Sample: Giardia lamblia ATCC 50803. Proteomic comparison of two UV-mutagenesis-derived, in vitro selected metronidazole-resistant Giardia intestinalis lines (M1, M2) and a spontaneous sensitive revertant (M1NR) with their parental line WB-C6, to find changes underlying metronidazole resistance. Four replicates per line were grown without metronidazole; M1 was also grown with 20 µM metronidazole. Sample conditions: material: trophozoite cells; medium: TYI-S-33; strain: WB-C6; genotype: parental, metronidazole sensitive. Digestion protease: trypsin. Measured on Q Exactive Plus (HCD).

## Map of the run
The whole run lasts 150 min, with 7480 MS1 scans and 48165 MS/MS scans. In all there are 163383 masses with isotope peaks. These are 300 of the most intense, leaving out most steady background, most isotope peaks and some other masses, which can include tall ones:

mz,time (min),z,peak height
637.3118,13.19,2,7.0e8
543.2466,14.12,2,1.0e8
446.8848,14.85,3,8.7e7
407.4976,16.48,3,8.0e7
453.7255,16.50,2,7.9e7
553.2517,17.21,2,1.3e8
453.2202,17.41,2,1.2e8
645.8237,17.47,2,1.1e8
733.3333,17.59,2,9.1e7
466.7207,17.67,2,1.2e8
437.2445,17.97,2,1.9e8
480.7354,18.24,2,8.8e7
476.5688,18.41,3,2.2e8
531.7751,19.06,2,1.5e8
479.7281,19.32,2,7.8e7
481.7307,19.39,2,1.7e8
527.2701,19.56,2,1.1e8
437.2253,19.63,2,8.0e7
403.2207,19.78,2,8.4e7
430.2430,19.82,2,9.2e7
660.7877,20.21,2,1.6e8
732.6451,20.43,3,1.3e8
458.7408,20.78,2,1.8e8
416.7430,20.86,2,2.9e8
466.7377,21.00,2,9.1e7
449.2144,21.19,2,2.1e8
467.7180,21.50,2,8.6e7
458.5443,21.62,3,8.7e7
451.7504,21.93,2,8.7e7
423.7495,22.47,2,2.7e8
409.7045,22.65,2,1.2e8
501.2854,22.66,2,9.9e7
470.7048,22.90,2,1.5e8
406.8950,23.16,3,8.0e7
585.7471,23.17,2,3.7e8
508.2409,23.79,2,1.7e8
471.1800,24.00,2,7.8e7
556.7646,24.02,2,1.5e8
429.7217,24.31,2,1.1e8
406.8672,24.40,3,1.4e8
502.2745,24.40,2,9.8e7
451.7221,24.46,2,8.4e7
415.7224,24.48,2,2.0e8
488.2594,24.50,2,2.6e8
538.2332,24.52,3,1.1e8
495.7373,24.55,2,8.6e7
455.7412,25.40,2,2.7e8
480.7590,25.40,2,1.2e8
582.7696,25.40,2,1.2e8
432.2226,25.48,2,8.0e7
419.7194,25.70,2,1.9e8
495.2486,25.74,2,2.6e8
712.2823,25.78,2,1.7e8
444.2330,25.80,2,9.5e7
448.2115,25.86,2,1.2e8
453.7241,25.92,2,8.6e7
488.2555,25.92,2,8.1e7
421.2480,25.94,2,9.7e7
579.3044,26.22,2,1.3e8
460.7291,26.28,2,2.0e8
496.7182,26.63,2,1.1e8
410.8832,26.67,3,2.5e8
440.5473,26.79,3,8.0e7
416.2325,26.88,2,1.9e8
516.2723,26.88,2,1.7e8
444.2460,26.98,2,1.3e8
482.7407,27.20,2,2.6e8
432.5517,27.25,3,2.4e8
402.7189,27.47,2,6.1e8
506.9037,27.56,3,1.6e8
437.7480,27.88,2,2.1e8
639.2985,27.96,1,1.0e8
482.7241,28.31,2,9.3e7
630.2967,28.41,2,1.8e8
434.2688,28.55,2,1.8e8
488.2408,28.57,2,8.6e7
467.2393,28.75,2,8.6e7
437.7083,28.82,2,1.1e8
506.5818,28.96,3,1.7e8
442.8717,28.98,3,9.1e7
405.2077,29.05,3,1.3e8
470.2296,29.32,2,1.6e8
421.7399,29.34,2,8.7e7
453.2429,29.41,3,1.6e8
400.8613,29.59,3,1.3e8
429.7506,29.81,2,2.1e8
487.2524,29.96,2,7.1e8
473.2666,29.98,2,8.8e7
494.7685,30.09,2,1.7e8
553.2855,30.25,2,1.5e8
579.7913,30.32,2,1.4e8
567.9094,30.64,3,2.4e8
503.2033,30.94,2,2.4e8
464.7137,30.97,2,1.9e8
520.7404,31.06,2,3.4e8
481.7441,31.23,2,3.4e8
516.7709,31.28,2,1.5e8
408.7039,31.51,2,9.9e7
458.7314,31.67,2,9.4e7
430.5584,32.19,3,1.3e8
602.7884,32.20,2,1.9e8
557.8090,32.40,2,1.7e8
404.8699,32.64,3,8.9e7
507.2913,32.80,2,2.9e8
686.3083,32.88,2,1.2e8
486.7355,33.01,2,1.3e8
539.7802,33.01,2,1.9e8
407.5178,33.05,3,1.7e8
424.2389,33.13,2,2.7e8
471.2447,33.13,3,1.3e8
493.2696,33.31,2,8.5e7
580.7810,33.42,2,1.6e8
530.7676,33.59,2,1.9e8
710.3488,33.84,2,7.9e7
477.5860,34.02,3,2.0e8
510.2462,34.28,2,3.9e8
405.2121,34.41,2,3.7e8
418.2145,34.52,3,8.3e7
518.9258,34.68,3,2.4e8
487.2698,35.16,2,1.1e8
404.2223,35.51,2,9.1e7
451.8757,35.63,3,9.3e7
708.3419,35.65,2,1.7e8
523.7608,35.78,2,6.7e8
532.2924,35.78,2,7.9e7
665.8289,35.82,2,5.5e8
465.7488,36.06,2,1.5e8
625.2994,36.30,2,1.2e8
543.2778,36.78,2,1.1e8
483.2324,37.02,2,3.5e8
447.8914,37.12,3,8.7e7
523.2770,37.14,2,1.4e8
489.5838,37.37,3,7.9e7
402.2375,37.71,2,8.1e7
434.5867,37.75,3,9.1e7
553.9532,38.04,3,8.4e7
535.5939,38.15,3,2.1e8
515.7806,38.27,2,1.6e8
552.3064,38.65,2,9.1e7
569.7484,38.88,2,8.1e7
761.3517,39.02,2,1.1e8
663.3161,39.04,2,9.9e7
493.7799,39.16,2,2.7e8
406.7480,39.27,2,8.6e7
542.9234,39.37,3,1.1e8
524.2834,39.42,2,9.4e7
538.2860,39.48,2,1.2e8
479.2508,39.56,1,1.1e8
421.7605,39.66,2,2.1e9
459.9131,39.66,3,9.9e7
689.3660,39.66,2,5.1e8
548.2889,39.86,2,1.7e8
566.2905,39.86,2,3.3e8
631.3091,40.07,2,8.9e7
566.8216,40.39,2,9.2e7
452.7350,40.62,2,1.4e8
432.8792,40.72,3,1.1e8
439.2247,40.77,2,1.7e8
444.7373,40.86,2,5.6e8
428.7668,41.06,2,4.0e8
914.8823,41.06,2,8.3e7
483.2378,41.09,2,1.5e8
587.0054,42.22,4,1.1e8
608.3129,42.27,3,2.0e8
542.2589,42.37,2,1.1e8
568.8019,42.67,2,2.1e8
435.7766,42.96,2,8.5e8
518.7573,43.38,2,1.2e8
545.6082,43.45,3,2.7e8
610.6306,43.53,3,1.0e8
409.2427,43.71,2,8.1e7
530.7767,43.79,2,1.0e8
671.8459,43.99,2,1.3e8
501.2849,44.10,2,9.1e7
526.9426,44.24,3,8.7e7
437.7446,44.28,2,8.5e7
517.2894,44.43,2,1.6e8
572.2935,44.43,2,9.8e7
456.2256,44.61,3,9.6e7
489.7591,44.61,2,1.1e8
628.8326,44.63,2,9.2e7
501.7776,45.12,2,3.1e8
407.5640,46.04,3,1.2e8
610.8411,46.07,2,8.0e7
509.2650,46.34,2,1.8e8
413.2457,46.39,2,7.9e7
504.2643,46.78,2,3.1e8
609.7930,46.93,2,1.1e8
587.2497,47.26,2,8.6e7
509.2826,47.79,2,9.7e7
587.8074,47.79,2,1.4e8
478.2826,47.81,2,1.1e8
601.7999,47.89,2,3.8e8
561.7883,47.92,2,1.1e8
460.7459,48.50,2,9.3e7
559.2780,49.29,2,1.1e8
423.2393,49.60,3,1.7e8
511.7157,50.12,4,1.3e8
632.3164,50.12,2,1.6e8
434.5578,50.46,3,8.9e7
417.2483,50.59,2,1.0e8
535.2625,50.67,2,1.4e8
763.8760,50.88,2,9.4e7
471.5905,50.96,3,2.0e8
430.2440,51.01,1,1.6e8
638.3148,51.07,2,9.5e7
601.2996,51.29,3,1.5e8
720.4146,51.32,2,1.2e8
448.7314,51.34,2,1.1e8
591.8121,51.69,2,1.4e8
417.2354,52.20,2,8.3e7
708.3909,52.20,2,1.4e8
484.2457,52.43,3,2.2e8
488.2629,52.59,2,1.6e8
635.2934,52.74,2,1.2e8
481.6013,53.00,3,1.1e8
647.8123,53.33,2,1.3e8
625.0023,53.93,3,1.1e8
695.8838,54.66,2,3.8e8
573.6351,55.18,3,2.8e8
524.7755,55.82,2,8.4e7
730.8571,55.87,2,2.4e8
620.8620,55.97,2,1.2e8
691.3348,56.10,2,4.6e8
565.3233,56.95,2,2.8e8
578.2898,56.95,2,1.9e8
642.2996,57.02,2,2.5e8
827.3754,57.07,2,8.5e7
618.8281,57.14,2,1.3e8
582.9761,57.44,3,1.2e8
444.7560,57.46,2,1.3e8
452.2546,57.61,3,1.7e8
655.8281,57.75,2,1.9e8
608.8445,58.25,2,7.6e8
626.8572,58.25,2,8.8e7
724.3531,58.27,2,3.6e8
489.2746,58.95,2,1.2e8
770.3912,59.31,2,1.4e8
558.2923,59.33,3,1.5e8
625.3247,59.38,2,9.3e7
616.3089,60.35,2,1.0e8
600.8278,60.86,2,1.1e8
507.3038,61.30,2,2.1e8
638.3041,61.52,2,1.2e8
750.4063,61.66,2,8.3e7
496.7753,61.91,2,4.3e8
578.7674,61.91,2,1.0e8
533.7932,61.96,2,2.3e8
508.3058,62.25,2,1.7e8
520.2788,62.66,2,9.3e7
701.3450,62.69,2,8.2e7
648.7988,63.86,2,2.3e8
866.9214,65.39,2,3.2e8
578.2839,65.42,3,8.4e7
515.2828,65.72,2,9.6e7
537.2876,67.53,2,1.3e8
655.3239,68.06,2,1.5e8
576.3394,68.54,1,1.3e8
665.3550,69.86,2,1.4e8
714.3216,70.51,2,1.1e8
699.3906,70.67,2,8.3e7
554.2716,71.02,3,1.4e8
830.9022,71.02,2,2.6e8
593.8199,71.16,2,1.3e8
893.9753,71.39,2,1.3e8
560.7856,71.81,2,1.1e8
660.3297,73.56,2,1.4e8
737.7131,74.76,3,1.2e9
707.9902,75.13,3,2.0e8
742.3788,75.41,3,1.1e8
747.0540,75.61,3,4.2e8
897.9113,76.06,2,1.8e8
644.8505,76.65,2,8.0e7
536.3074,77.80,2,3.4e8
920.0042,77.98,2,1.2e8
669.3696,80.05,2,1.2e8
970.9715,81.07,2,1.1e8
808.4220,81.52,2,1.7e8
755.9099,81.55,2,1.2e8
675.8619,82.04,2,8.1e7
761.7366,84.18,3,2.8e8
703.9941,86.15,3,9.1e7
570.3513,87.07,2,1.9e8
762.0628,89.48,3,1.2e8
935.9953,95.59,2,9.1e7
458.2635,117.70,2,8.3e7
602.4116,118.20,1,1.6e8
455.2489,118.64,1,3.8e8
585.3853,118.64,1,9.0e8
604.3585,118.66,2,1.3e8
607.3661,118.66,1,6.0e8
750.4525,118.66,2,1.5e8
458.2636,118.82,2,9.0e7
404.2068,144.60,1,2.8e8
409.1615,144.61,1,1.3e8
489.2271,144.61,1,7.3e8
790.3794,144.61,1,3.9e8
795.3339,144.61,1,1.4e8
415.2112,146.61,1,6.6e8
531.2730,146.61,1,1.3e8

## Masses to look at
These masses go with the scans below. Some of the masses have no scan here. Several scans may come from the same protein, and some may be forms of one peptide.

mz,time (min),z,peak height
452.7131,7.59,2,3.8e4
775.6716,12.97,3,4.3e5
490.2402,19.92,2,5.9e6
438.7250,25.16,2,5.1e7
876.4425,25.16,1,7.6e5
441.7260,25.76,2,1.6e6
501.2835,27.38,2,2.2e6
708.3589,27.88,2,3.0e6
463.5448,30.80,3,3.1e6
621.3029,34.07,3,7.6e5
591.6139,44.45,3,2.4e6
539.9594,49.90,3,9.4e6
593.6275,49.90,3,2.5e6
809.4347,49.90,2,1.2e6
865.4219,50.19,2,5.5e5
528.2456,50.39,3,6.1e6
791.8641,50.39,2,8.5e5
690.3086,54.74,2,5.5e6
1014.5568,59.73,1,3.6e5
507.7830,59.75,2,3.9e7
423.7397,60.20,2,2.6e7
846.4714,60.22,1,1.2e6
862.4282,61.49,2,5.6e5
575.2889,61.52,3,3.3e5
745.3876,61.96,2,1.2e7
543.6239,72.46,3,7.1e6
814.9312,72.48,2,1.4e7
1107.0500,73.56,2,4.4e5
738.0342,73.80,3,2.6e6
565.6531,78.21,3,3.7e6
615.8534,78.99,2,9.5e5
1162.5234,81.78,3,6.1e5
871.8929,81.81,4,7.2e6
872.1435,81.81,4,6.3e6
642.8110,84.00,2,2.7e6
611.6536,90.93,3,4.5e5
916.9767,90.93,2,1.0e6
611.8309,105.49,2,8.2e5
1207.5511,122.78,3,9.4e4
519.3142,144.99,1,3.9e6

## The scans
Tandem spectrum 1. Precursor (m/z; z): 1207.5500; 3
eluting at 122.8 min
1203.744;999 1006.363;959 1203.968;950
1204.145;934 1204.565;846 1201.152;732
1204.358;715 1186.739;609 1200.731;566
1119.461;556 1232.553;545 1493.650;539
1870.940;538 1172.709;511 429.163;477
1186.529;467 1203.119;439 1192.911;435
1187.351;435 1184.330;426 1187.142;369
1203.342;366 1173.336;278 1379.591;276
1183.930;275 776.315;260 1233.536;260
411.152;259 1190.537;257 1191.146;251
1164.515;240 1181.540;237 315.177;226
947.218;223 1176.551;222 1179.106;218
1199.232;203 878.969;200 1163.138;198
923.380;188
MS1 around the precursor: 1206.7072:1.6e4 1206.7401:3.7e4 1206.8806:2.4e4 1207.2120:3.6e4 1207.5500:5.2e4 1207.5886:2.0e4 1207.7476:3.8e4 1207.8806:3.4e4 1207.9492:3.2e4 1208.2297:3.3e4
Assigned peaks: y9 = 1006.36, y10 = 1119.46, y11 = 1232.55, y13 = 1493.65, y12 = 1379.59, y7 = 776.32
Plausible peptides: {"IAMDNVLGTSTYSGAALDGTWNFLIDDNEDGDAR via the M+3 peak": "weak", "IAMDN(+0.98)VLGTSTYSGAALDGTWNFLIDDNEDGDAR via the M+2 peak": "very weak"}
Either deamidation, or the instrument picked a heavier isotope.

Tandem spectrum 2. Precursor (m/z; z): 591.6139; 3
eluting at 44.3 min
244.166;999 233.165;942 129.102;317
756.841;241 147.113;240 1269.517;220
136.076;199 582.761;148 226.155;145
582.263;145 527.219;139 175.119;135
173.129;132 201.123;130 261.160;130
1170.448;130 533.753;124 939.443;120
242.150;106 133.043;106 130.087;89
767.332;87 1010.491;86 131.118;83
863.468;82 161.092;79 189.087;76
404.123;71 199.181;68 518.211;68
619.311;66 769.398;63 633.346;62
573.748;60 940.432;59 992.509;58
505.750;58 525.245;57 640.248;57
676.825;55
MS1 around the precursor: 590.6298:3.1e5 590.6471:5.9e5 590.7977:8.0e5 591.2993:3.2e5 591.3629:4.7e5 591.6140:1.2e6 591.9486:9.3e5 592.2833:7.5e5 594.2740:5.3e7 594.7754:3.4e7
Assigned peaks: y2 = 244.17, a2 = 233.17, y1-H2O = 129.10, y14^2 = 756.84, y1 = 147.11, y2-H2O = 226.16, b2 = 261.16, immonium C(cam) = 133.04, y1-NH3 = 130.09, y9 = 1010.49, int. C(+57.02)DGA = 404.12, b4-H2O = 518.21, y12^2 = 619.31, y9^2 = 505.75, y13^2 = 676.83
Plausible peptides: {"FIC(+57.02)DGAVHNTDEAVPK": "strong"}

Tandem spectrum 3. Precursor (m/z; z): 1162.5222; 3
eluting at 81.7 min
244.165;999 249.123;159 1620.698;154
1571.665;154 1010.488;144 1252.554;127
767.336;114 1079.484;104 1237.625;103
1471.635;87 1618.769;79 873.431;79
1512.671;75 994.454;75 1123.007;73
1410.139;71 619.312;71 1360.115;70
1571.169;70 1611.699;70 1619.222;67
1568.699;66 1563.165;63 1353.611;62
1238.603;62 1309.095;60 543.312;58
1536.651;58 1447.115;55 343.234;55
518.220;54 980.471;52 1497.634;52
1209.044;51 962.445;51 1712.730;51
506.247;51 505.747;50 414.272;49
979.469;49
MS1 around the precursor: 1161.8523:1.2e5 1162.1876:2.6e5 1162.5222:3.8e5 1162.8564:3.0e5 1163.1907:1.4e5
Assigned peaks: y2 = 244.17, b2 = 249.12, b30^2 = 1620.70, b29^2 iso1 = 1571.67, y9 = 1010.49, y23^2 = 1252.55, y12 = 1237.63, y8 = 873.43, y14 = 1512.67, y20^2 = 1123.01, y26^2 = 1410.14, y12^2 = 619.31, b29^2 = 1571.17, b30-H2O^2 = 1611.70, y24^2 = 1309.10, y5 = 543.31, y3 = 343.23, b5-H2O = 518.22, y22^2 = 1209.04, b9-H2O = 962.45, y9^2 iso1 = 506.25, y9^2 = 505.75, y4 = 414.27
Plausible peptides: {"TFTGEETTLSGDHGFMFIC(+57.02)DGAVHNTDEAVPK via the M+2 peak": "strong"}

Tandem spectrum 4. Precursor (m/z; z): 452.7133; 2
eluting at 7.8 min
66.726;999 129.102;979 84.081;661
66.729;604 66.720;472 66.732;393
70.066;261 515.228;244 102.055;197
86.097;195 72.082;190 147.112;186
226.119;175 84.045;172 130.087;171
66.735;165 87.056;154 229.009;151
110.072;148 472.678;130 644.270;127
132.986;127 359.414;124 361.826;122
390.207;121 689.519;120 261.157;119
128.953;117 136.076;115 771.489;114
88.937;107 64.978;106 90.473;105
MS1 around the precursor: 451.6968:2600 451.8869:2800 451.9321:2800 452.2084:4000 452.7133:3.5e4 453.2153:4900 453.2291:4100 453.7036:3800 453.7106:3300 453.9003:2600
Assigned peaks: y1-H2O = 129.10, immonium K-NH3 = 84.08, immonium P = 70.07, b5 = 515.23, immonium E = 102.06, y1 = 147.11, b2 = 226.12, immonium E-H2O = 84.05, y1-NH3 = 130.09, immonium N = 87.06, b6 = 644.27, y2 = 261.16
Plausible peptides: {"PQAMSENK": "strong"}

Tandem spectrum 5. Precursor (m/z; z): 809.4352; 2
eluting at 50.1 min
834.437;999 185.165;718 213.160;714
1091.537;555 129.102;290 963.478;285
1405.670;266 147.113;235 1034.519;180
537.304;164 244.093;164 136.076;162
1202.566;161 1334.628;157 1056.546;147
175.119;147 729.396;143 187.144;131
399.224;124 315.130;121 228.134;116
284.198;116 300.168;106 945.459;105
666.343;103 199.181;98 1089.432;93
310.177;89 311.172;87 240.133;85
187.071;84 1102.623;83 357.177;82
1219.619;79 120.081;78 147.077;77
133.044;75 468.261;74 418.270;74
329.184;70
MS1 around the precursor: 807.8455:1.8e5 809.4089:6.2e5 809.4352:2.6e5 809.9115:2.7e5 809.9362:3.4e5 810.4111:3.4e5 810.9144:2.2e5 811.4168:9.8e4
Assigned peaks: y1-H2O = 129.10, y1 = 147.11, b8 = 945.46, b2-NH3 = 240.13, y11 = 1102.62, y4 = 418.27
Plausible peptides: {"KQQMTAQEAAISALK": "strong"}

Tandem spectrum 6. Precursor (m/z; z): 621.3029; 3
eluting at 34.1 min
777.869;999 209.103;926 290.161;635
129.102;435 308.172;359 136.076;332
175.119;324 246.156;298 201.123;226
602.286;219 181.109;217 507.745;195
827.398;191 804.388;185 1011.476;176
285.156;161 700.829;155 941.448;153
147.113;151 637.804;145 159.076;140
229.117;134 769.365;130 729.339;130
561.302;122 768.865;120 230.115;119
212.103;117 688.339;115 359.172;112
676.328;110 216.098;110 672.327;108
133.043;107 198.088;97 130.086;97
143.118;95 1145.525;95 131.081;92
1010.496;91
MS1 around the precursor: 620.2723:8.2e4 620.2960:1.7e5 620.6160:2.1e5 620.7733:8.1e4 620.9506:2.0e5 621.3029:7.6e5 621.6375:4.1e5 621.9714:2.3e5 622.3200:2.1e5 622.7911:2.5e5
Assigned peaks: y15^2 = 777.87, b2 = 209.10, b3-H2O = 290.16, b3 = 308.17, y1 = 175.12, y2 = 246.16, a2 = 181.11, y16^2 = 827.40, y7 = 804.39, b14^2 = 700.83, y8 = 941.45, int. TG = 159.08, y15-NH3^2 = 769.37, y14^2 = 729.34, y5 = 561.30, y15-H2O^2 = 768.87, int. PGG = 212.10, y6 = 676.33, y12^2 = 672.33, y10 = 1145.53, int. TG-CO = 131.08
Plausible peptides: {"HAVPGGPTGFHQDVSEAR": "very strong"}

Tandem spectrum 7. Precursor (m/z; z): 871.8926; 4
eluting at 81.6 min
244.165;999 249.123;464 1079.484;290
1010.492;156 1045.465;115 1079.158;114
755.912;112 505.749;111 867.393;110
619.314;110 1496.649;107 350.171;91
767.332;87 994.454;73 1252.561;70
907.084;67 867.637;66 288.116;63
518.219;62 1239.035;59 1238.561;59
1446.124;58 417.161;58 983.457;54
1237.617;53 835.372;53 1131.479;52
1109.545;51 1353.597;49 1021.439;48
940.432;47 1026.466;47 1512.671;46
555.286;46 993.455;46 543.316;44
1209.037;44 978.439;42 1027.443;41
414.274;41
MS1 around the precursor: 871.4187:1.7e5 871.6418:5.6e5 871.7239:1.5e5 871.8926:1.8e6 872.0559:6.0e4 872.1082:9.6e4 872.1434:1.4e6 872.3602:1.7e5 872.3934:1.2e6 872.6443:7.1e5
Assigned peaks: y2 = 244.17, b2 = 249.12, y30^3 iso1 = 1079.48, y9 = 1010.49, y29^3 = 1045.47, y30^3 = 1079.16, y9^2 = 505.75, precursor-NH3^4 = 867.39, y12^2 = 619.31, b3 = 350.17, y9-NH3 iso1 = 994.45, y23^2 = 1252.56, precursor-NH3^4 iso1 = 867.64, b5-H2O = 518.22, int. TGEE = 417.16, y27^3 = 983.46, y12 = 1237.62, y23^3 = 835.37, y10 = 1109.55, y26^3 = 940.43, y28^3 = 1026.47, y14 = 1512.67, y10^2 = 555.29, y9-NH3 = 993.46, y5 = 543.32, y22^2 = 1209.04, y4 = 414.27
Plausible peptides: {"TFTGEETTLSGDHGFMFIC(+57.02)DGAVHNTDEAVPK via the M+1 peak": "strong"}

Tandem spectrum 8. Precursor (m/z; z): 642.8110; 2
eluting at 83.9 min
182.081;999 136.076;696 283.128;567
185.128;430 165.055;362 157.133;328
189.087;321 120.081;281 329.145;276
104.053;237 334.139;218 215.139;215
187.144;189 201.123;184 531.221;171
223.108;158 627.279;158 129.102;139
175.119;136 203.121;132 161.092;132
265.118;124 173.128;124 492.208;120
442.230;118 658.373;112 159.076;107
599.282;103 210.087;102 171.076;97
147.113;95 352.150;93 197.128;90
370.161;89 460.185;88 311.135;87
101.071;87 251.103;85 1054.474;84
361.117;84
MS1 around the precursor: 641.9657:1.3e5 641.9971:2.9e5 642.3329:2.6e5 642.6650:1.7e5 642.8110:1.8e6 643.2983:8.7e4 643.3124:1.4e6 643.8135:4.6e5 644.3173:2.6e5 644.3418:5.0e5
Assigned peaks: y1 = 182.08, immonium Y = 136.08, y2 = 283.13, b2 = 185.13, a2 = 157.13, int. TS = 189.09, int. DNV = 329.15, immonium M = 104.05, b6-NH3 = 627.28, int. TS-CO = 161.09, y2-H2O = 265.12, int. DNVL = 442.23, int. GT = 159.08, int. TS-H2O = 171.08, y3-H2O = 352.15, y3 = 370.16, int. MDNV = 460.19, int. MDN = 361.12
Plausible peptides: {"IAMDNVLGTSTY": "moderate"}

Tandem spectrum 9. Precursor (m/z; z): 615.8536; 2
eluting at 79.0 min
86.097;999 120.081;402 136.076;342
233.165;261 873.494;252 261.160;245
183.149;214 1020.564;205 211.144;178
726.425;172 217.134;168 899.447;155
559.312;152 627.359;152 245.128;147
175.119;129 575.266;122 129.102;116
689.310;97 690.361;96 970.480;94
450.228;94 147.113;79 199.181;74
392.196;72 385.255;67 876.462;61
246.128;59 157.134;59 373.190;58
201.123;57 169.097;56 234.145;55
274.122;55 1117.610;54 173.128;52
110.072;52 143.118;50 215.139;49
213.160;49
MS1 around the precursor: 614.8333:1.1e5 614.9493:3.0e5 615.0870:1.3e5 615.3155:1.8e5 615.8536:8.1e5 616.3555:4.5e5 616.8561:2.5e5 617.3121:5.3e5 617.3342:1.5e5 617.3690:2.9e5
Assigned peaks: immonium L/I = 86.10, immonium F = 120.08, y7 = 873.49, a2 = 183.15, y8 = 1020.56, b2 = 211.14, y6 = 726.43, int. PF-CO = 217.13, y9^2 = 559.31, y5 = 627.36, int. PF = 245.13, y1 = 175.12, int. PFF = 392.20, y3 = 385.26, y9 = 1117.61
Plausible peptides: {"LPFFVNQPIR": "very strong"}

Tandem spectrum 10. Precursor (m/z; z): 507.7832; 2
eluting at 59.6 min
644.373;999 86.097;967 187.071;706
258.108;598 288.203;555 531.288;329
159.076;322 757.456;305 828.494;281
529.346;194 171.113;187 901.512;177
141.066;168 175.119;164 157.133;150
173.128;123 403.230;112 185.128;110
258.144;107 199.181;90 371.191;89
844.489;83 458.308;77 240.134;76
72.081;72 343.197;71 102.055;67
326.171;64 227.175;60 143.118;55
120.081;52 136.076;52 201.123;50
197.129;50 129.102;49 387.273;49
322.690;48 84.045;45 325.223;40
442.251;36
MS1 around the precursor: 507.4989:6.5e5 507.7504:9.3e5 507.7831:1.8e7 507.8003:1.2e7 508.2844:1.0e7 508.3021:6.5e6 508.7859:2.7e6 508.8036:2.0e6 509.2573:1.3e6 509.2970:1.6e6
Assigned peaks: y5 = 644.37, immonium L/I = 86.10, b2 = 187.07, b3 = 258.11, y2 = 288.20, y4 = 531.29, a2 = 159.08, y6 = 757.46, y7 = 828.49, y1 = 175.12, int. AL-CO = 157.13, y3 = 403.23, int. AL = 185.13, int. LL-CO = 199.18, b4 = 371.19, a4 = 343.20, immonium E = 102.06, int. LL = 227.18, y5^2 = 322.69, immonium E-H2O = 84.05
Plausible peptides: {"GEALLQDLR": "very strong"}
Probably co-isolated: LGSLDAAVLR [z=2] - b2 = 171.11, b3 = 258.14, y3 = 387.27, y4 = 458.31, y5 = 529.35, y8 = 844.49, y9 = 901.51

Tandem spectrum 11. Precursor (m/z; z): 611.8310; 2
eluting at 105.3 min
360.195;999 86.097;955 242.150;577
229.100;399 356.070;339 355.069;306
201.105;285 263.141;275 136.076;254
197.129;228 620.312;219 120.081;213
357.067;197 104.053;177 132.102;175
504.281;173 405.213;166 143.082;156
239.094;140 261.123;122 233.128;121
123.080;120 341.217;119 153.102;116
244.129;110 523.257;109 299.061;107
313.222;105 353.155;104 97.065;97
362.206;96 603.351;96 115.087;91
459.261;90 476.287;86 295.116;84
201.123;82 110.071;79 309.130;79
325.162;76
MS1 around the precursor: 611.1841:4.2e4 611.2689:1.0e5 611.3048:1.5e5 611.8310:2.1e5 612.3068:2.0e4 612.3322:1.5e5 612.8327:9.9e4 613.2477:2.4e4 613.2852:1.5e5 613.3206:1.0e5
Assigned peaks: none
Plausible peptides: not identified

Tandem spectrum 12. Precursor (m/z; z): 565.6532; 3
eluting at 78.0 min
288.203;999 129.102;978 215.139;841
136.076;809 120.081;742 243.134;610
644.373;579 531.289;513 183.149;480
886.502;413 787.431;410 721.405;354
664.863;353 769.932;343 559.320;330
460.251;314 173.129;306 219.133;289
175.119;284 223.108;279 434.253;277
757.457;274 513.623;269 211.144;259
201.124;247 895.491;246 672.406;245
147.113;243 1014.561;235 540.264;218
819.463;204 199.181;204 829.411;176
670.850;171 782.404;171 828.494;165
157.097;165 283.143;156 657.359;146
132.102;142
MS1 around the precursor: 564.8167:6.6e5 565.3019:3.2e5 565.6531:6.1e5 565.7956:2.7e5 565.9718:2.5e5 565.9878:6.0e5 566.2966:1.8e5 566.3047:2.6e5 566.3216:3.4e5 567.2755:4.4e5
Compared with scan 10, this peptide measures about 680.39 Da heavier. The peaks in common include scan 10's y1, y2, y4, y5, y6 and y7.
Assigned peaks: y2 = 288.20, a2 = 129.10, y5 = 644.37, y4 = 531.29, y13^2 = 721.41, y12^2 = 664.86, y14^2 = 769.93, y1 = 175.12, y6 = 757.46, y14^3 = 513.62, y9 = 1014.56, y15^2 = 819.46, y7 = 828.49, b2 = 157.10
Plausible peptides: {"GVPLGEKGEALLQDLR": "very strong"}

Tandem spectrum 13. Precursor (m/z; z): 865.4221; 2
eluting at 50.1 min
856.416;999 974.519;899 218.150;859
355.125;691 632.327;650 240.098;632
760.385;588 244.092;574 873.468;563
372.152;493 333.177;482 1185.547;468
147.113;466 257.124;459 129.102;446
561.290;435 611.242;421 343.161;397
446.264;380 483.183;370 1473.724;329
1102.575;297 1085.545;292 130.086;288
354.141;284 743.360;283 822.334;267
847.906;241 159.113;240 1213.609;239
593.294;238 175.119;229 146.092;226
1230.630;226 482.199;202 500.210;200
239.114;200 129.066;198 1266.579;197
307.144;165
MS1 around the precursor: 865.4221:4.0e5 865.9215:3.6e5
Assigned peaks: precursor-H2O^2 = 856.42, y9 = 974.52, y2 = 218.15, b3-NH3 = 355.13, y6 = 632.33, b2-NH3 = 240.10, y7 = 760.39, int. QD = 244.09, y8 = 873.47, b3 = 372.15, y3 = 333.18, y1 = 147.11, b2 = 257.12, y1-H2O = 129.10, y5 = 561.29, b5-NH3 = 611.24, y4 = 446.26, b4-NH3 = 483.18, y13 = 1473.72, y10 = 1102.58, y10-NH3 = 1085.55, y1-NH3 = 130.09, b3-H2O = 354.14, y7-NH3 = 743.36, y11-NH3 = 1213.61, y11 = 1230.63, b4-H2O = 482.20, b4 = 500.21, b2-H2O = 239.11, b11-H2O = 1266.58
Plausible peptides: {"QQDQQQTLQADLDAK": "very strong"}

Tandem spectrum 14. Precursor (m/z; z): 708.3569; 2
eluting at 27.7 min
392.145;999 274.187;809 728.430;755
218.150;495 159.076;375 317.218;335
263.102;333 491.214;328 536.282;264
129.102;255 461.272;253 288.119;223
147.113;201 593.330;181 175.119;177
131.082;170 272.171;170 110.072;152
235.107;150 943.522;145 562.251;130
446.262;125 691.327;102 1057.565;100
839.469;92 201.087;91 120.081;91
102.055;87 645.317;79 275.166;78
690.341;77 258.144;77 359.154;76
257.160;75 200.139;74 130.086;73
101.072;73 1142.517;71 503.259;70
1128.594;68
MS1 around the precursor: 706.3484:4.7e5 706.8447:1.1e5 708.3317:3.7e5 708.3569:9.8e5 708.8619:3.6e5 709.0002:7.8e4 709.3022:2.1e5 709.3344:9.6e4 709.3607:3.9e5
Assigned peaks: y7 = 728.43, b2 = 159.08, y1-H2O = 129.10, y4 = 461.27, b3 = 288.12, y1 = 147.11, a2 = 131.08, y9 = 943.52, y10 = 1057.57, y8-NH3 = 839.47, immonium E = 102.06, y2-NH3 = 258.14, b4 = 359.15, y2-H2O = 257.16, y1-NH3 = 130.09, immonium Q = 101.07, y11 = 1128.59
Plausible peptides: {"SAEANSQPGISVQK": "very strong"}

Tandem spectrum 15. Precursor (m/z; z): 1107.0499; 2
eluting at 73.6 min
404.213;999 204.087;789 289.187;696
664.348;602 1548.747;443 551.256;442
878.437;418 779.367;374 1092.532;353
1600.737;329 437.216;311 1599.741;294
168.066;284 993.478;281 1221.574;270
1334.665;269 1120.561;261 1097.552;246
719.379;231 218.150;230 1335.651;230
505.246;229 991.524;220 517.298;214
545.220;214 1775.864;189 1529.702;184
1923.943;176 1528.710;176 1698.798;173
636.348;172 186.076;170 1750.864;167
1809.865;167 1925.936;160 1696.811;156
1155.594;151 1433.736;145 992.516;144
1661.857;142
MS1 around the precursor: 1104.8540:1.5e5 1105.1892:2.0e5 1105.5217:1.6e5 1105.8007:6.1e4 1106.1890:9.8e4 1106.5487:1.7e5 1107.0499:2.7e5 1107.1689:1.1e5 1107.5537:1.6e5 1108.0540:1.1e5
Assigned peaks: y3 = 289.19, b6 = 664.35, b14 = 1548.75, b5 = 551.26, b8 = 878.44, b7 = 779.37, b4 = 437.22, b10 = 1120.56, precursor-NH3^2 = 1097.55, y2 = 218.15, b9 = 991.52, a6 = 636.35
Plausible peptides: {"LGEHNIDVLEGNEQFINAAK via the M+2 peak": "strong"}

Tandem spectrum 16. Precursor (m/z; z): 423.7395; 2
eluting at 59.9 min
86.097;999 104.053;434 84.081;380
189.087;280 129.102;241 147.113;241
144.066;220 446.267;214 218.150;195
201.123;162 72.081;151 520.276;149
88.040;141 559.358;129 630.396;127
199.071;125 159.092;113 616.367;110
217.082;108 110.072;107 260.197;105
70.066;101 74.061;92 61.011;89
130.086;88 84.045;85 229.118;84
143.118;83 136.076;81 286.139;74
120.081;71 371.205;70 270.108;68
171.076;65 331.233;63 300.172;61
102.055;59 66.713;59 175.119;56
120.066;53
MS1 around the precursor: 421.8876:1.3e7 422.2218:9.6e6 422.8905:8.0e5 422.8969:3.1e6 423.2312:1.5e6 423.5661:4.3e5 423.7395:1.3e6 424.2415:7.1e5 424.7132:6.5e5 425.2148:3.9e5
Assigned peaks: immonium L/I = 86.10, immonium K-NH3 = 84.08, a2 = 189.09, y1-H2O = 129.10, y1 = 147.11, a1 = 88.04, y4 = 559.36, y5 = 630.40, b2-H2O = 199.07, immonium W = 159.09, b2 = 217.08, y2 = 260.20, immonium T = 74.06, y1-NH3 = 130.09, int. AIW = 371.21, b3-H2O = 270.11, int. IW = 300.17
Plausible peptides: {"DTAIWLK": "strong"}

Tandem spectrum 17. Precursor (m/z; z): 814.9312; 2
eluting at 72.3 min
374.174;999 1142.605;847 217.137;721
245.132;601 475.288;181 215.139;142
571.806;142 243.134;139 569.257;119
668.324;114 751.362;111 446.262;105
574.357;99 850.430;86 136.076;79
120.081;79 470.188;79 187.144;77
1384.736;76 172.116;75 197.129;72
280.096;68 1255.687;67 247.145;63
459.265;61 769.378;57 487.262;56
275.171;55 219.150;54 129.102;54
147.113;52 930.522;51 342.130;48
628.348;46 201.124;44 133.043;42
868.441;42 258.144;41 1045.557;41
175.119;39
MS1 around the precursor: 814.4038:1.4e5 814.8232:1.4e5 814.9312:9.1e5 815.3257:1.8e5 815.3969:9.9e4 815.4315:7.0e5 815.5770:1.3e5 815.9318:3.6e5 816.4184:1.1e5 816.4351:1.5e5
Assigned peaks: b3 = 374.17, y10 = 1142.61, a2 = 217.14, b2 = 245.13, y4 = 475.29, int. IE-CO = 215.14, y10^2 = 571.81, int. IE = 243.13, int. PDEQV = 569.26, int. PDEQVV = 668.32, y5 = 574.36, int. PDEQ = 470.19, y12 = 1384.74, y11 = 1255.69, a4 = 459.27, b4 = 487.26, y2 = 275.17, y1-H2O = 129.10, y1 = 147.11, y8 = 930.52, int. PDE = 342.13, y11^2 = 628.35, int. VT = 201.12, y2-NH3 = 258.14, y9 = 1045.56
Plausible peptides: {"MIEIPDEQVVTVQK": "very strong"}

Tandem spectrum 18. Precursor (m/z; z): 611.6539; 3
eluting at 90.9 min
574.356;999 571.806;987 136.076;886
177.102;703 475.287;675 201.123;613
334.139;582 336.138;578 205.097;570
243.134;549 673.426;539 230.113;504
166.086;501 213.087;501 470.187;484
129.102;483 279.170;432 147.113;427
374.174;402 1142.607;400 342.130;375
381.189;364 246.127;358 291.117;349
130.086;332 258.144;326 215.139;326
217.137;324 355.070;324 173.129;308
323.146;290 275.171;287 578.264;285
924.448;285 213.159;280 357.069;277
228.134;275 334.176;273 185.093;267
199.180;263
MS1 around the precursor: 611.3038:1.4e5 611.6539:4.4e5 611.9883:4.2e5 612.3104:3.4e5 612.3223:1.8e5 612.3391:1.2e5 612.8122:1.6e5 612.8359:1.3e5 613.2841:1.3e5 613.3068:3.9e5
Relative to scan 17, the neutral mass is about 204.09 Da heavier. The peaks in common include scan 17's y1, y2, y4, y5, y10 and y10^2. Moved by the same mass: scan 17's b3 to 578.26 (b5 here).
Assigned peaks: y5 = 574.36, y10^2 = 571.81, a2 = 177.10, y4 = 475.29, int. VT = 201.12, b3 = 336.14, b2 = 205.10, int. IE = 243.13, y6 = 673.43, int. PD = 213.09, int. PDEQ = 470.19, y1-H2O = 129.10, y5-NH3^2 = 279.17, y1 = 147.11, int. MIE = 374.17, y10 = 1142.61, int. PDE = 342.13, y1-NH3 = 130.09, y2-NH3 = 258.14, int. IE-CO = 215.14, int. VT-CO = 173.13, y2 = 275.17, b5 = 578.26, int. QV = 228.13, int. PD-CO = 185.09
Plausible peptides: {"GFMIEIPDEQVVTVQK": "very strong"}

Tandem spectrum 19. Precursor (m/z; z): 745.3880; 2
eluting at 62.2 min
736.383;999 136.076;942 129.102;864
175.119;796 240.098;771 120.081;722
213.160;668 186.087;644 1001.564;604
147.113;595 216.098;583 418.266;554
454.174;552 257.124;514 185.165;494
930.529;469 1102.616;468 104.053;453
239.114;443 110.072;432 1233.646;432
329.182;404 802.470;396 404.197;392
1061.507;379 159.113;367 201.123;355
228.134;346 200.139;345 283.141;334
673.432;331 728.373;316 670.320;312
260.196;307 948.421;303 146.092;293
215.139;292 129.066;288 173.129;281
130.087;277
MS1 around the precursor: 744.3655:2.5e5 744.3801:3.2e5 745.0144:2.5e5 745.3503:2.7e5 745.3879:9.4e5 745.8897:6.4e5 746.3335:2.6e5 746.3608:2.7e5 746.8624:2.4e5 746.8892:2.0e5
Relative to scan 5, this peptide measures about 128.09 Da lighter. Shared peaks include that scan's y1, y4 and y11.
Assigned peaks: precursor-H2O^2 = 736.38, y1-H2O = 129.10, b2-NH3 = 240.10, y10 = 1001.56, y1 = 147.11, y4 = 418.27, b2 = 257.12, y9 = 930.53, y11 = 1102.62, immonium M = 104.05, b2-H2O = 239.11, y12 = 1233.65, y8 = 802.47, y7 = 673.43, y2 = 260.20, y1-NH3 = 130.09
Plausible peptides: {"QQMTAQEAAISALK": "very strong"}

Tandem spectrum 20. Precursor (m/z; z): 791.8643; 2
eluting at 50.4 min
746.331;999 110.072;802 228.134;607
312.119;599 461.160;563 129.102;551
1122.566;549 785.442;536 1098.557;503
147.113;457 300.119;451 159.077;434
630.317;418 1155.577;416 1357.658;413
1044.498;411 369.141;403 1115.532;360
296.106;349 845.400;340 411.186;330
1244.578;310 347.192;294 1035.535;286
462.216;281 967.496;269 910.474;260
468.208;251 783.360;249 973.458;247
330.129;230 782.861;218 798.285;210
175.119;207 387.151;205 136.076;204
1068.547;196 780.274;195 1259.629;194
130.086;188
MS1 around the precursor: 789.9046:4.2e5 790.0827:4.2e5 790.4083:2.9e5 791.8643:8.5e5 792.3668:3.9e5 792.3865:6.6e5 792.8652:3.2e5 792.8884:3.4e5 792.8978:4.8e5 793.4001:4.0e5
Assigned peaks: immonium H = 110.07, b3 = 461.16, y1-H2O = 129.10, y10 = 1122.57, y7 = 785.44, y1 = 147.11, y11^2 = 630.32, a2 = 296.11, y3 = 347.19, y9 = 1035.54, y4 = 462.22, precursor-H2O^2 iso1 = 783.36, precursor-H2O^2 = 782.86, b6 = 798.29, immonium Y = 136.08, b6-H2O = 780.27, y11 = 1259.63, y1-NH3 = 130.09
Plausible peptides: {"C(+57.02)YHSSYPLLDAEK": "very strong"}

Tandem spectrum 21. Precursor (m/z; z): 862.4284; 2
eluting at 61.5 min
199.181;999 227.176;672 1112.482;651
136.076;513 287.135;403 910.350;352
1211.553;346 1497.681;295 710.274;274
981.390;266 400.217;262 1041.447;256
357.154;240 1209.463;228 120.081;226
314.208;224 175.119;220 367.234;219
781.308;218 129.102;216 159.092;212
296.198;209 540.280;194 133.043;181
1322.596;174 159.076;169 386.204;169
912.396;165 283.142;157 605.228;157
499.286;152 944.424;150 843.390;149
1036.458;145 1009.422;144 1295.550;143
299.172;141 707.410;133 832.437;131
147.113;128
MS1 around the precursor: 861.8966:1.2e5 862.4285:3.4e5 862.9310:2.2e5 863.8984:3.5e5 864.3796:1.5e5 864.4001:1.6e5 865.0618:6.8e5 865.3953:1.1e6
Assigned peaks: a2 = 199.18, b2 = 227.18, y10 = 1112.48, int. SAQ = 287.14, y11 = 1211.55, y14 = 1497.68, int. LSAQ = 400.22, y9 = 1041.45, b3 = 314.21, b4-H2O = 367.23, b3-H2O = 296.20, y5 = 540.28, y12-NH3 = 1322.60, int. SA = 159.08, int. SAQV = 386.20, int. AQV = 299.17
Plausible peptides: {"ILSAQVAEEDQHAEAL": "strong"}

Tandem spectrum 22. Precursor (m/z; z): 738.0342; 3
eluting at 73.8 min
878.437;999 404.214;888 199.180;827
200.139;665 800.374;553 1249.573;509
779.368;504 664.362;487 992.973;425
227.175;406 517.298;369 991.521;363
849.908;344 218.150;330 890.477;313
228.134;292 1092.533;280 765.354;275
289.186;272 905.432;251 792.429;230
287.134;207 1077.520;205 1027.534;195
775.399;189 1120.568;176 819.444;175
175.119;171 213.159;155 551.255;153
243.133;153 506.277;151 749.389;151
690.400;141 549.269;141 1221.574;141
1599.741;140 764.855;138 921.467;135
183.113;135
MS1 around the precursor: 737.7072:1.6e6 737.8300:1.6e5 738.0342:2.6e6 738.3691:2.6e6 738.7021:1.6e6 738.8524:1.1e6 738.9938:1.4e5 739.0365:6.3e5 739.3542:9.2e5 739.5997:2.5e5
Assigned peaks: a2 = 199.18, y14^2 = 800.37, b2 = 227.18, y15^2 = 849.91, y8 = 890.48, y16-H2O^2 = 905.43, y9 = 1027.53, y7 = 819.44, y1 = 175.12, y4 = 506.28, y6 = 690.40, y14 = 1599.74, y13^2 = 764.86
Plausible peptides: {"ILSAQ(+0.98)VAEEDQHAEALSMLR": "weak", "ILSAQVAEEDQHAEALSMLR via the M+1 peak": "very weak"}
Either deamidation, or the instrument picked a heavier isotope.

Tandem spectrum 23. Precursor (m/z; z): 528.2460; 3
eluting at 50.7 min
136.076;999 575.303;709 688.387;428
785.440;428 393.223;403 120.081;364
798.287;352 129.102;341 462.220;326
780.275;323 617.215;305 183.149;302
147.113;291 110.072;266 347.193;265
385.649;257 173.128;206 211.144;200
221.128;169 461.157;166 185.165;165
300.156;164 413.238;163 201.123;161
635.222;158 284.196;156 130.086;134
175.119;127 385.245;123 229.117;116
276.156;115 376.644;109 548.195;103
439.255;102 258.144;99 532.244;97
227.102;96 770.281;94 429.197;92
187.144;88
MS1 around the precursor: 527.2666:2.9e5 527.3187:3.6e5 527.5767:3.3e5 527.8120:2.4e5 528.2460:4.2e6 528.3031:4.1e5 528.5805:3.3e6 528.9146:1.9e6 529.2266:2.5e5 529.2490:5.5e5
The same neutral mass as scan 20, in a different charge state and at about the same time. Recurring here: that scan's b3, b6, y1, y3, y4 and y7.
Assigned peaks: immonium Y = 136.08, y5 = 575.30, y6 = 688.39, y7 = 785.44, y7^2 = 393.22, b6 = 798.29, y1-H2O = 129.10, y4 = 462.22, b6-H2O = 780.28, b5-H2O = 617.22, int. PL-CO = 183.15, y1 = 147.11, immonium H = 110.07, y3 = 347.19, int. PL = 211.14, b3 = 461.16, int. LDA = 300.16, int. LLDA = 413.24, int. LD-CO = 201.12, b5 = 635.22, y1-NH3 = 130.09, int. LD = 229.12, y2 = 276.16, b4 = 548.20, int. PLLD = 439.26, y2-H2O = 258.14, int. LDAE = 429.20
Plausible peptides: {"C(+57.02)YHSSYPLLDAEK": "very strong"}

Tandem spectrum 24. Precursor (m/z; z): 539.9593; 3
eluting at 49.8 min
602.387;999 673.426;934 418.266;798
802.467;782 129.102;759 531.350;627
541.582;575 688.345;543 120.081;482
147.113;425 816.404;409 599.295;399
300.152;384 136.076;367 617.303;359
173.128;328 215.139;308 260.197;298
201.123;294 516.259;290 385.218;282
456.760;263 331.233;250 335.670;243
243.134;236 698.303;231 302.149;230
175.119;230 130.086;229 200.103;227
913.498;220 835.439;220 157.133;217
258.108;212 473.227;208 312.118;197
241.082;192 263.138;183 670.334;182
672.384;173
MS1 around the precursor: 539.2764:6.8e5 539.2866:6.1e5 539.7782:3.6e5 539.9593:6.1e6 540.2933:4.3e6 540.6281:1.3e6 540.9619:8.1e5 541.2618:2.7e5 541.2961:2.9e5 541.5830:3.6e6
Relative to scan 19, this peptide measures about 128.09 Da heavier. Shared peaks include that scan's y1, y2, y4, y7 and y8. Moved by the same mass: that scan's b2 to 385.22 (b3 here).
Assigned peaks: y6 = 602.39, y7 = 673.43, y4 = 418.27, y8 = 802.47, y1-H2O = 129.10, y5 = 531.35, b6 = 688.35, b2-H2O^2 = 120.08, y1 = 147.11, b7 = 816.40, b5-H2O = 599.30, b5-H2O^2 = 300.15, b5 = 617.30, y2 = 260.20, y4-NH3^2 = 201.12, b4 = 516.26, b3 = 385.22, y9-H2O^2 = 456.76, y3 = 331.23, b6-H2O^2 = 335.67, y1-NH3 = 130.09, int. AQ = 200.10, y9-NH3 = 913.50, int. QE = 258.11, b8^2 = 473.23, b6-H2O = 670.33
Plausible peptides: {"KQQMTAQEAAISALK": "very strong"}

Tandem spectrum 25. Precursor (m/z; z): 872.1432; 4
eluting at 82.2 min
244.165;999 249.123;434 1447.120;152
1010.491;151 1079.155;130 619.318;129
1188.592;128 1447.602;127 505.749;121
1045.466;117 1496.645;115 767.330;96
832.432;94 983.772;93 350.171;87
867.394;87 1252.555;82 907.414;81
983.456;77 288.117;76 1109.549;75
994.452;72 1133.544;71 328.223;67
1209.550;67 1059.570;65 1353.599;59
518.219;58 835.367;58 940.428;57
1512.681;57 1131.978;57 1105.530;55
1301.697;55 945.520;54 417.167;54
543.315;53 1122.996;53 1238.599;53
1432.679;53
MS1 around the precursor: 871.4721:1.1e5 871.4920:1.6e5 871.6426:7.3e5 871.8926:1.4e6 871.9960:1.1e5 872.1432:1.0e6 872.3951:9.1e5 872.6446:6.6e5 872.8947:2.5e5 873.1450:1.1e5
Assigned peaks: y2 = 244.17, b2 = 249.12, y9 = 1010.49, y30^3 = 1079.16, y12^2 = 619.32, y9^2 = 505.75, y29^3 = 1045.47, b3 = 350.17, precursor-NH3^4 = 867.39, y23^2 = 1252.56, y27^3 = 983.46, int. TGE = 288.12, y10 = 1109.55, b5-H2O = 518.22, y23^3 = 835.37, y26^3 = 940.43, y14 = 1512.68, y5 = 543.32, y20^2 = 1123.00
Plausible peptides: {"TFTGEETTLSGDHGFMFIC(+57.02)DGAVHNTDEAVPK via the M+2 peak": "strong"}

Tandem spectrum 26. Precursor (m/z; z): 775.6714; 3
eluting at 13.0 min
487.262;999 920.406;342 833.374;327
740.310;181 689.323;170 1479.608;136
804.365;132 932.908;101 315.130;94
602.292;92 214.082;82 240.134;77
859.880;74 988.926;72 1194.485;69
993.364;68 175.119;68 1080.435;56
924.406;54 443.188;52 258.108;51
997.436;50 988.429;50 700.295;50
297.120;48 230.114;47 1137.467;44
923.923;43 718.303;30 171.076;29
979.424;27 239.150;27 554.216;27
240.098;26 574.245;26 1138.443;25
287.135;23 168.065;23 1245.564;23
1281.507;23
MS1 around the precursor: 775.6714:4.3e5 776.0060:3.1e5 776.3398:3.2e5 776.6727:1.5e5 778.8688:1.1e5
Assigned peaks: y4 = 487.26, y9 = 920.41, y8 = 833.37, y15^2 = 740.31, y6 = 689.32, y15 = 1479.61, y16^2 = 804.37, y18^2 = 932.91, b4-H2O = 315.13, y5 = 602.29, b3-H2O = 214.08, y17-NH3^2 = 859.88, y19-NH3^2 iso1 = 988.93, y12 = 1194.49, y1 = 175.12, y10 = 1080.44, y18-NH3^2 = 924.41, b5-H2O = 443.19, int. QE = 258.11, y19-NH3^2 = 988.43, b7-H2O = 700.30, int. TQ = 230.11, y11 = 1137.47, b7 = 718.30, int. QE-H2O = 240.10, b13 = 1245.56, y13 = 1281.51
Plausible peptides: {"GSSTQEQKPTSGGC(+57.02)SGSSDPSQR": "very strong"}

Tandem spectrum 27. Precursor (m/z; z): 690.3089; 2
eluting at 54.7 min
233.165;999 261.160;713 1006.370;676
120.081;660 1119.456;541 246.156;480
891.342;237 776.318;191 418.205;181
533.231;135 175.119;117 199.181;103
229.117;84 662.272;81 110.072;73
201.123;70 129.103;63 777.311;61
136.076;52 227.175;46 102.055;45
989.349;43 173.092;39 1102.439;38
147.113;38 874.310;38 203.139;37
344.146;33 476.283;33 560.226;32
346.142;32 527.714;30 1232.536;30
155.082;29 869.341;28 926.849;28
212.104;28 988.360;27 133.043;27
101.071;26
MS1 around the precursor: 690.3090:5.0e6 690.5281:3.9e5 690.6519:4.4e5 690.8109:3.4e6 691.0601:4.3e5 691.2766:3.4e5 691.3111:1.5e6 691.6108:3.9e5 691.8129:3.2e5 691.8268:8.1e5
Assigned peaks: a2 = 233.17, b2 = 261.16, y9 = 1006.37, immonium F = 120.08, y10 = 1119.46, y2 = 246.16, y8 = 891.34, y7 = 776.32, y4 = 418.21, y5 = 533.23, y1 = 175.12, int. LI-CO = 199.18, int. ID = 229.12, y6 = 662.27, int. ID-CO = 201.12, int. LI = 227.18, immonium E = 102.06, y9-NH3 = 989.35, y10-NH3 = 1102.44, y8-NH3 = 874.31, int. IDD = 344.15, y10^2 = 560.23, y11 = 1232.54, y9-H2O = 988.36
Plausible peptides: {"FLIDDNEDGDAR": "very strong"}

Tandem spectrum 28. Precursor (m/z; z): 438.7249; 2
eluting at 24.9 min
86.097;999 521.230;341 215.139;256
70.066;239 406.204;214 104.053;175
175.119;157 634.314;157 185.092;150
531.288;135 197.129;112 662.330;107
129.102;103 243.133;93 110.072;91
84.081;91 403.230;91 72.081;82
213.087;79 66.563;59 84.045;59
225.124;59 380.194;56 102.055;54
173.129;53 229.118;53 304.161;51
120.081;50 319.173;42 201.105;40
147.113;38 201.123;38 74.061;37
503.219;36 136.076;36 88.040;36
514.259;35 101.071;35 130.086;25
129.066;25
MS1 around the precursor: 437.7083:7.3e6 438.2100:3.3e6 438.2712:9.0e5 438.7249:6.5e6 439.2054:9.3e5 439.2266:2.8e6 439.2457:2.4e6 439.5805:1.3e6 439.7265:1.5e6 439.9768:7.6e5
Assigned peaks: immonium L/I = 86.10, y5 = 521.23, a2 = 215.14, y4 = 406.20, y1 = 175.12, y6 = 634.31, b2 = 243.13, immonium E-H2O = 84.05, b2-H2O = 225.12, a1 = 102.06, int. ID = 229.12, y3 = 319.17, int. ID-CO = 201.12, y5-H2O = 503.22, immonium D = 88.04
Plausible peptides: {"ELIDSSGR": "very strong"}

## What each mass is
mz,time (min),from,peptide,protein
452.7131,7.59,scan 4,PQAMSENK,"Kinase, NEK (A0A644F0J7)"
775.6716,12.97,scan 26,GSSTQEQKPTSGGC(+57.02)SGSSDPSQR,High cysteine membrane protein (A8B2G6)
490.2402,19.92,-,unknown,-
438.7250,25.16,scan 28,ELIDSSGR,Uncharacterized protein (A8BLW4)
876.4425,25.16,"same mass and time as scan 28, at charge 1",ELIDSSGR,Uncharacterized protein (A8BLW4)
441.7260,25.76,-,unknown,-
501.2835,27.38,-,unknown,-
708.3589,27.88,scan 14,SAEANSQPGISVQK,High cysteine membrane protein (A8B2G6)
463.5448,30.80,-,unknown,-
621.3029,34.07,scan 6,HAVPGGPTGFHQDVSEAR,3'-phosphate/5'-hydroxy nucleic acid ligase (A8B4Z5)
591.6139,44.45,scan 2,FIC(+57.02)DGAVHNTDEAVPK,Uncharacterized protein (A8BLW4)
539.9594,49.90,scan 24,KQQMTAQEAAISALK,Uncharacterized protein (A8BLW4)
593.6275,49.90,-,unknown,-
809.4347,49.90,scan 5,KQQMTAQEAAISALK,Uncharacterized protein (A8BLW4)
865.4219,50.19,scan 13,QQDQQQTLQADLDAK,"Kinase, NEK (A0A644F0J7)"
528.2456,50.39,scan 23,C(+57.02)YHSSYPLLDAEK,Uncharacterized protein (A8BLW4)
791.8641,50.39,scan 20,C(+57.02)YHSSYPLLDAEK,Uncharacterized protein (A8BLW4)
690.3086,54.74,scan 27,FLIDDNEDGDAR,Uncharacterized protein (A8BLW4)
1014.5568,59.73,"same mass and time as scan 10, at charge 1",GEALLQDLR,Uncharacterized protein (A8BLW4)
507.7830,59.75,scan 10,GEALLQDLR,Uncharacterized protein (A8BLW4)
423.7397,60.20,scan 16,DTAIWLK,Uncharacterized protein (A8BLW4)
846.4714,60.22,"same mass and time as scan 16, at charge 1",DTAIWLK,Uncharacterized protein (A8BLW4)
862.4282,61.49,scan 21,ILSAQVAEEDQHAEAL,Uncharacterized protein (A8BLW4)
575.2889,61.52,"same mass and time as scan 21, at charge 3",ILSAQVAEEDQHAEAL,Uncharacterized protein (A8BLW4)
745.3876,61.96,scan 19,QQMTAQEAAISALK,Uncharacterized protein (A8BLW4)
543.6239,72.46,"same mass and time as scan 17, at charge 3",MIEIPDEQVVTVQK,Uncharacterized protein (A8BLW4)
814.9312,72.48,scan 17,MIEIPDEQVVTVQK,Uncharacterized protein (A8BLW4)
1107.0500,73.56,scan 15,LGEHNIDVLEGNEQFINAAK via the M+2 peak,"Trypsin (P00761) of Sus scrofa, a contaminant"
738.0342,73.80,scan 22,ILSAQ(+0.98)VAEEDQHAEALSMLR (uncertain),Uncharacterized protein (A8BLW4)
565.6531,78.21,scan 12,GVPLGEKGEALLQDLR,Uncharacterized protein (A8BLW4)
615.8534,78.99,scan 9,LPFFVNQPIR,3'-phosphate/5'-hydroxy nucleic acid ligase (A8B4Z5)
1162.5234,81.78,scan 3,TFTGEETTLSGDHGFMFIC(+57.02)DGAVHNTDEAVPK via the M+2 peak,Uncharacterized protein (A8BLW4)
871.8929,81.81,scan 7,TFTGEETTLSGDHGFMFIC(+57.02)DGAVHNTDEAVPK via the M+1 peak,Uncharacterized protein (A8BLW4)
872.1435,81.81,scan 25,TFTGEETTLSGDHGFMFIC(+57.02)DGAVHNTDEAVPK via the M+2 peak,Uncharacterized protein (A8BLW4)
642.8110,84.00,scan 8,IAMDNVLGTSTY (uncertain),"Uncharacterized protein (A8BLW4), if the peptide is right"
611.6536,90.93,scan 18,GFMIEIPDEQVVTVQK,Uncharacterized protein (A8BLW4)
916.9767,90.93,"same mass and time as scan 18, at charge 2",GFMIEIPDEQVVTVQK,Uncharacterized protein (A8BLW4)
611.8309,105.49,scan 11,unknown,-
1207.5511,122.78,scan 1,IAMDNVLGTSTYSGAALDGTWNFLIDDNEDGDAR via the M+3 peak (uncertain),"Uncharacterized protein (A8BLW4), if the peptide is right"
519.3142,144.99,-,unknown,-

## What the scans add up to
- Scans 2, 3, 5, 7, 10, 12, 16, 17, 18, 19, 20, 21, 22, 23, 24, 25, 27 and 28: 14 peptides of Uncharacterized protein (GL50803_006330, A8BLW4). These scans cover residues 9-39, 54-81, 113-124, 128-140, 150-188 and 218-233 of its 271 residues. Scans 1 and 8 may belong here too.
- Scans 4 and 13: 2 peptides of Kinase, NEK (GL50803_00114307, A0A644F0J7). These scans cover residues 137-144 and 341-355 of its 892 residues.
- Scans 6 and 9: 2 peptides of 3'-phosphate/5'-hydroxy nucleic acid ligase (GL50803_0023602, A8B4Z5). These scans cover residues 29-38 and 116-133 of its 582 residues.
- Scans 14 and 26: 2 peptides of High cysteine membrane protein (GL50803_0029147, A8B2G6). These scans cover residues 44-66 and 81-94 of its 133 residues.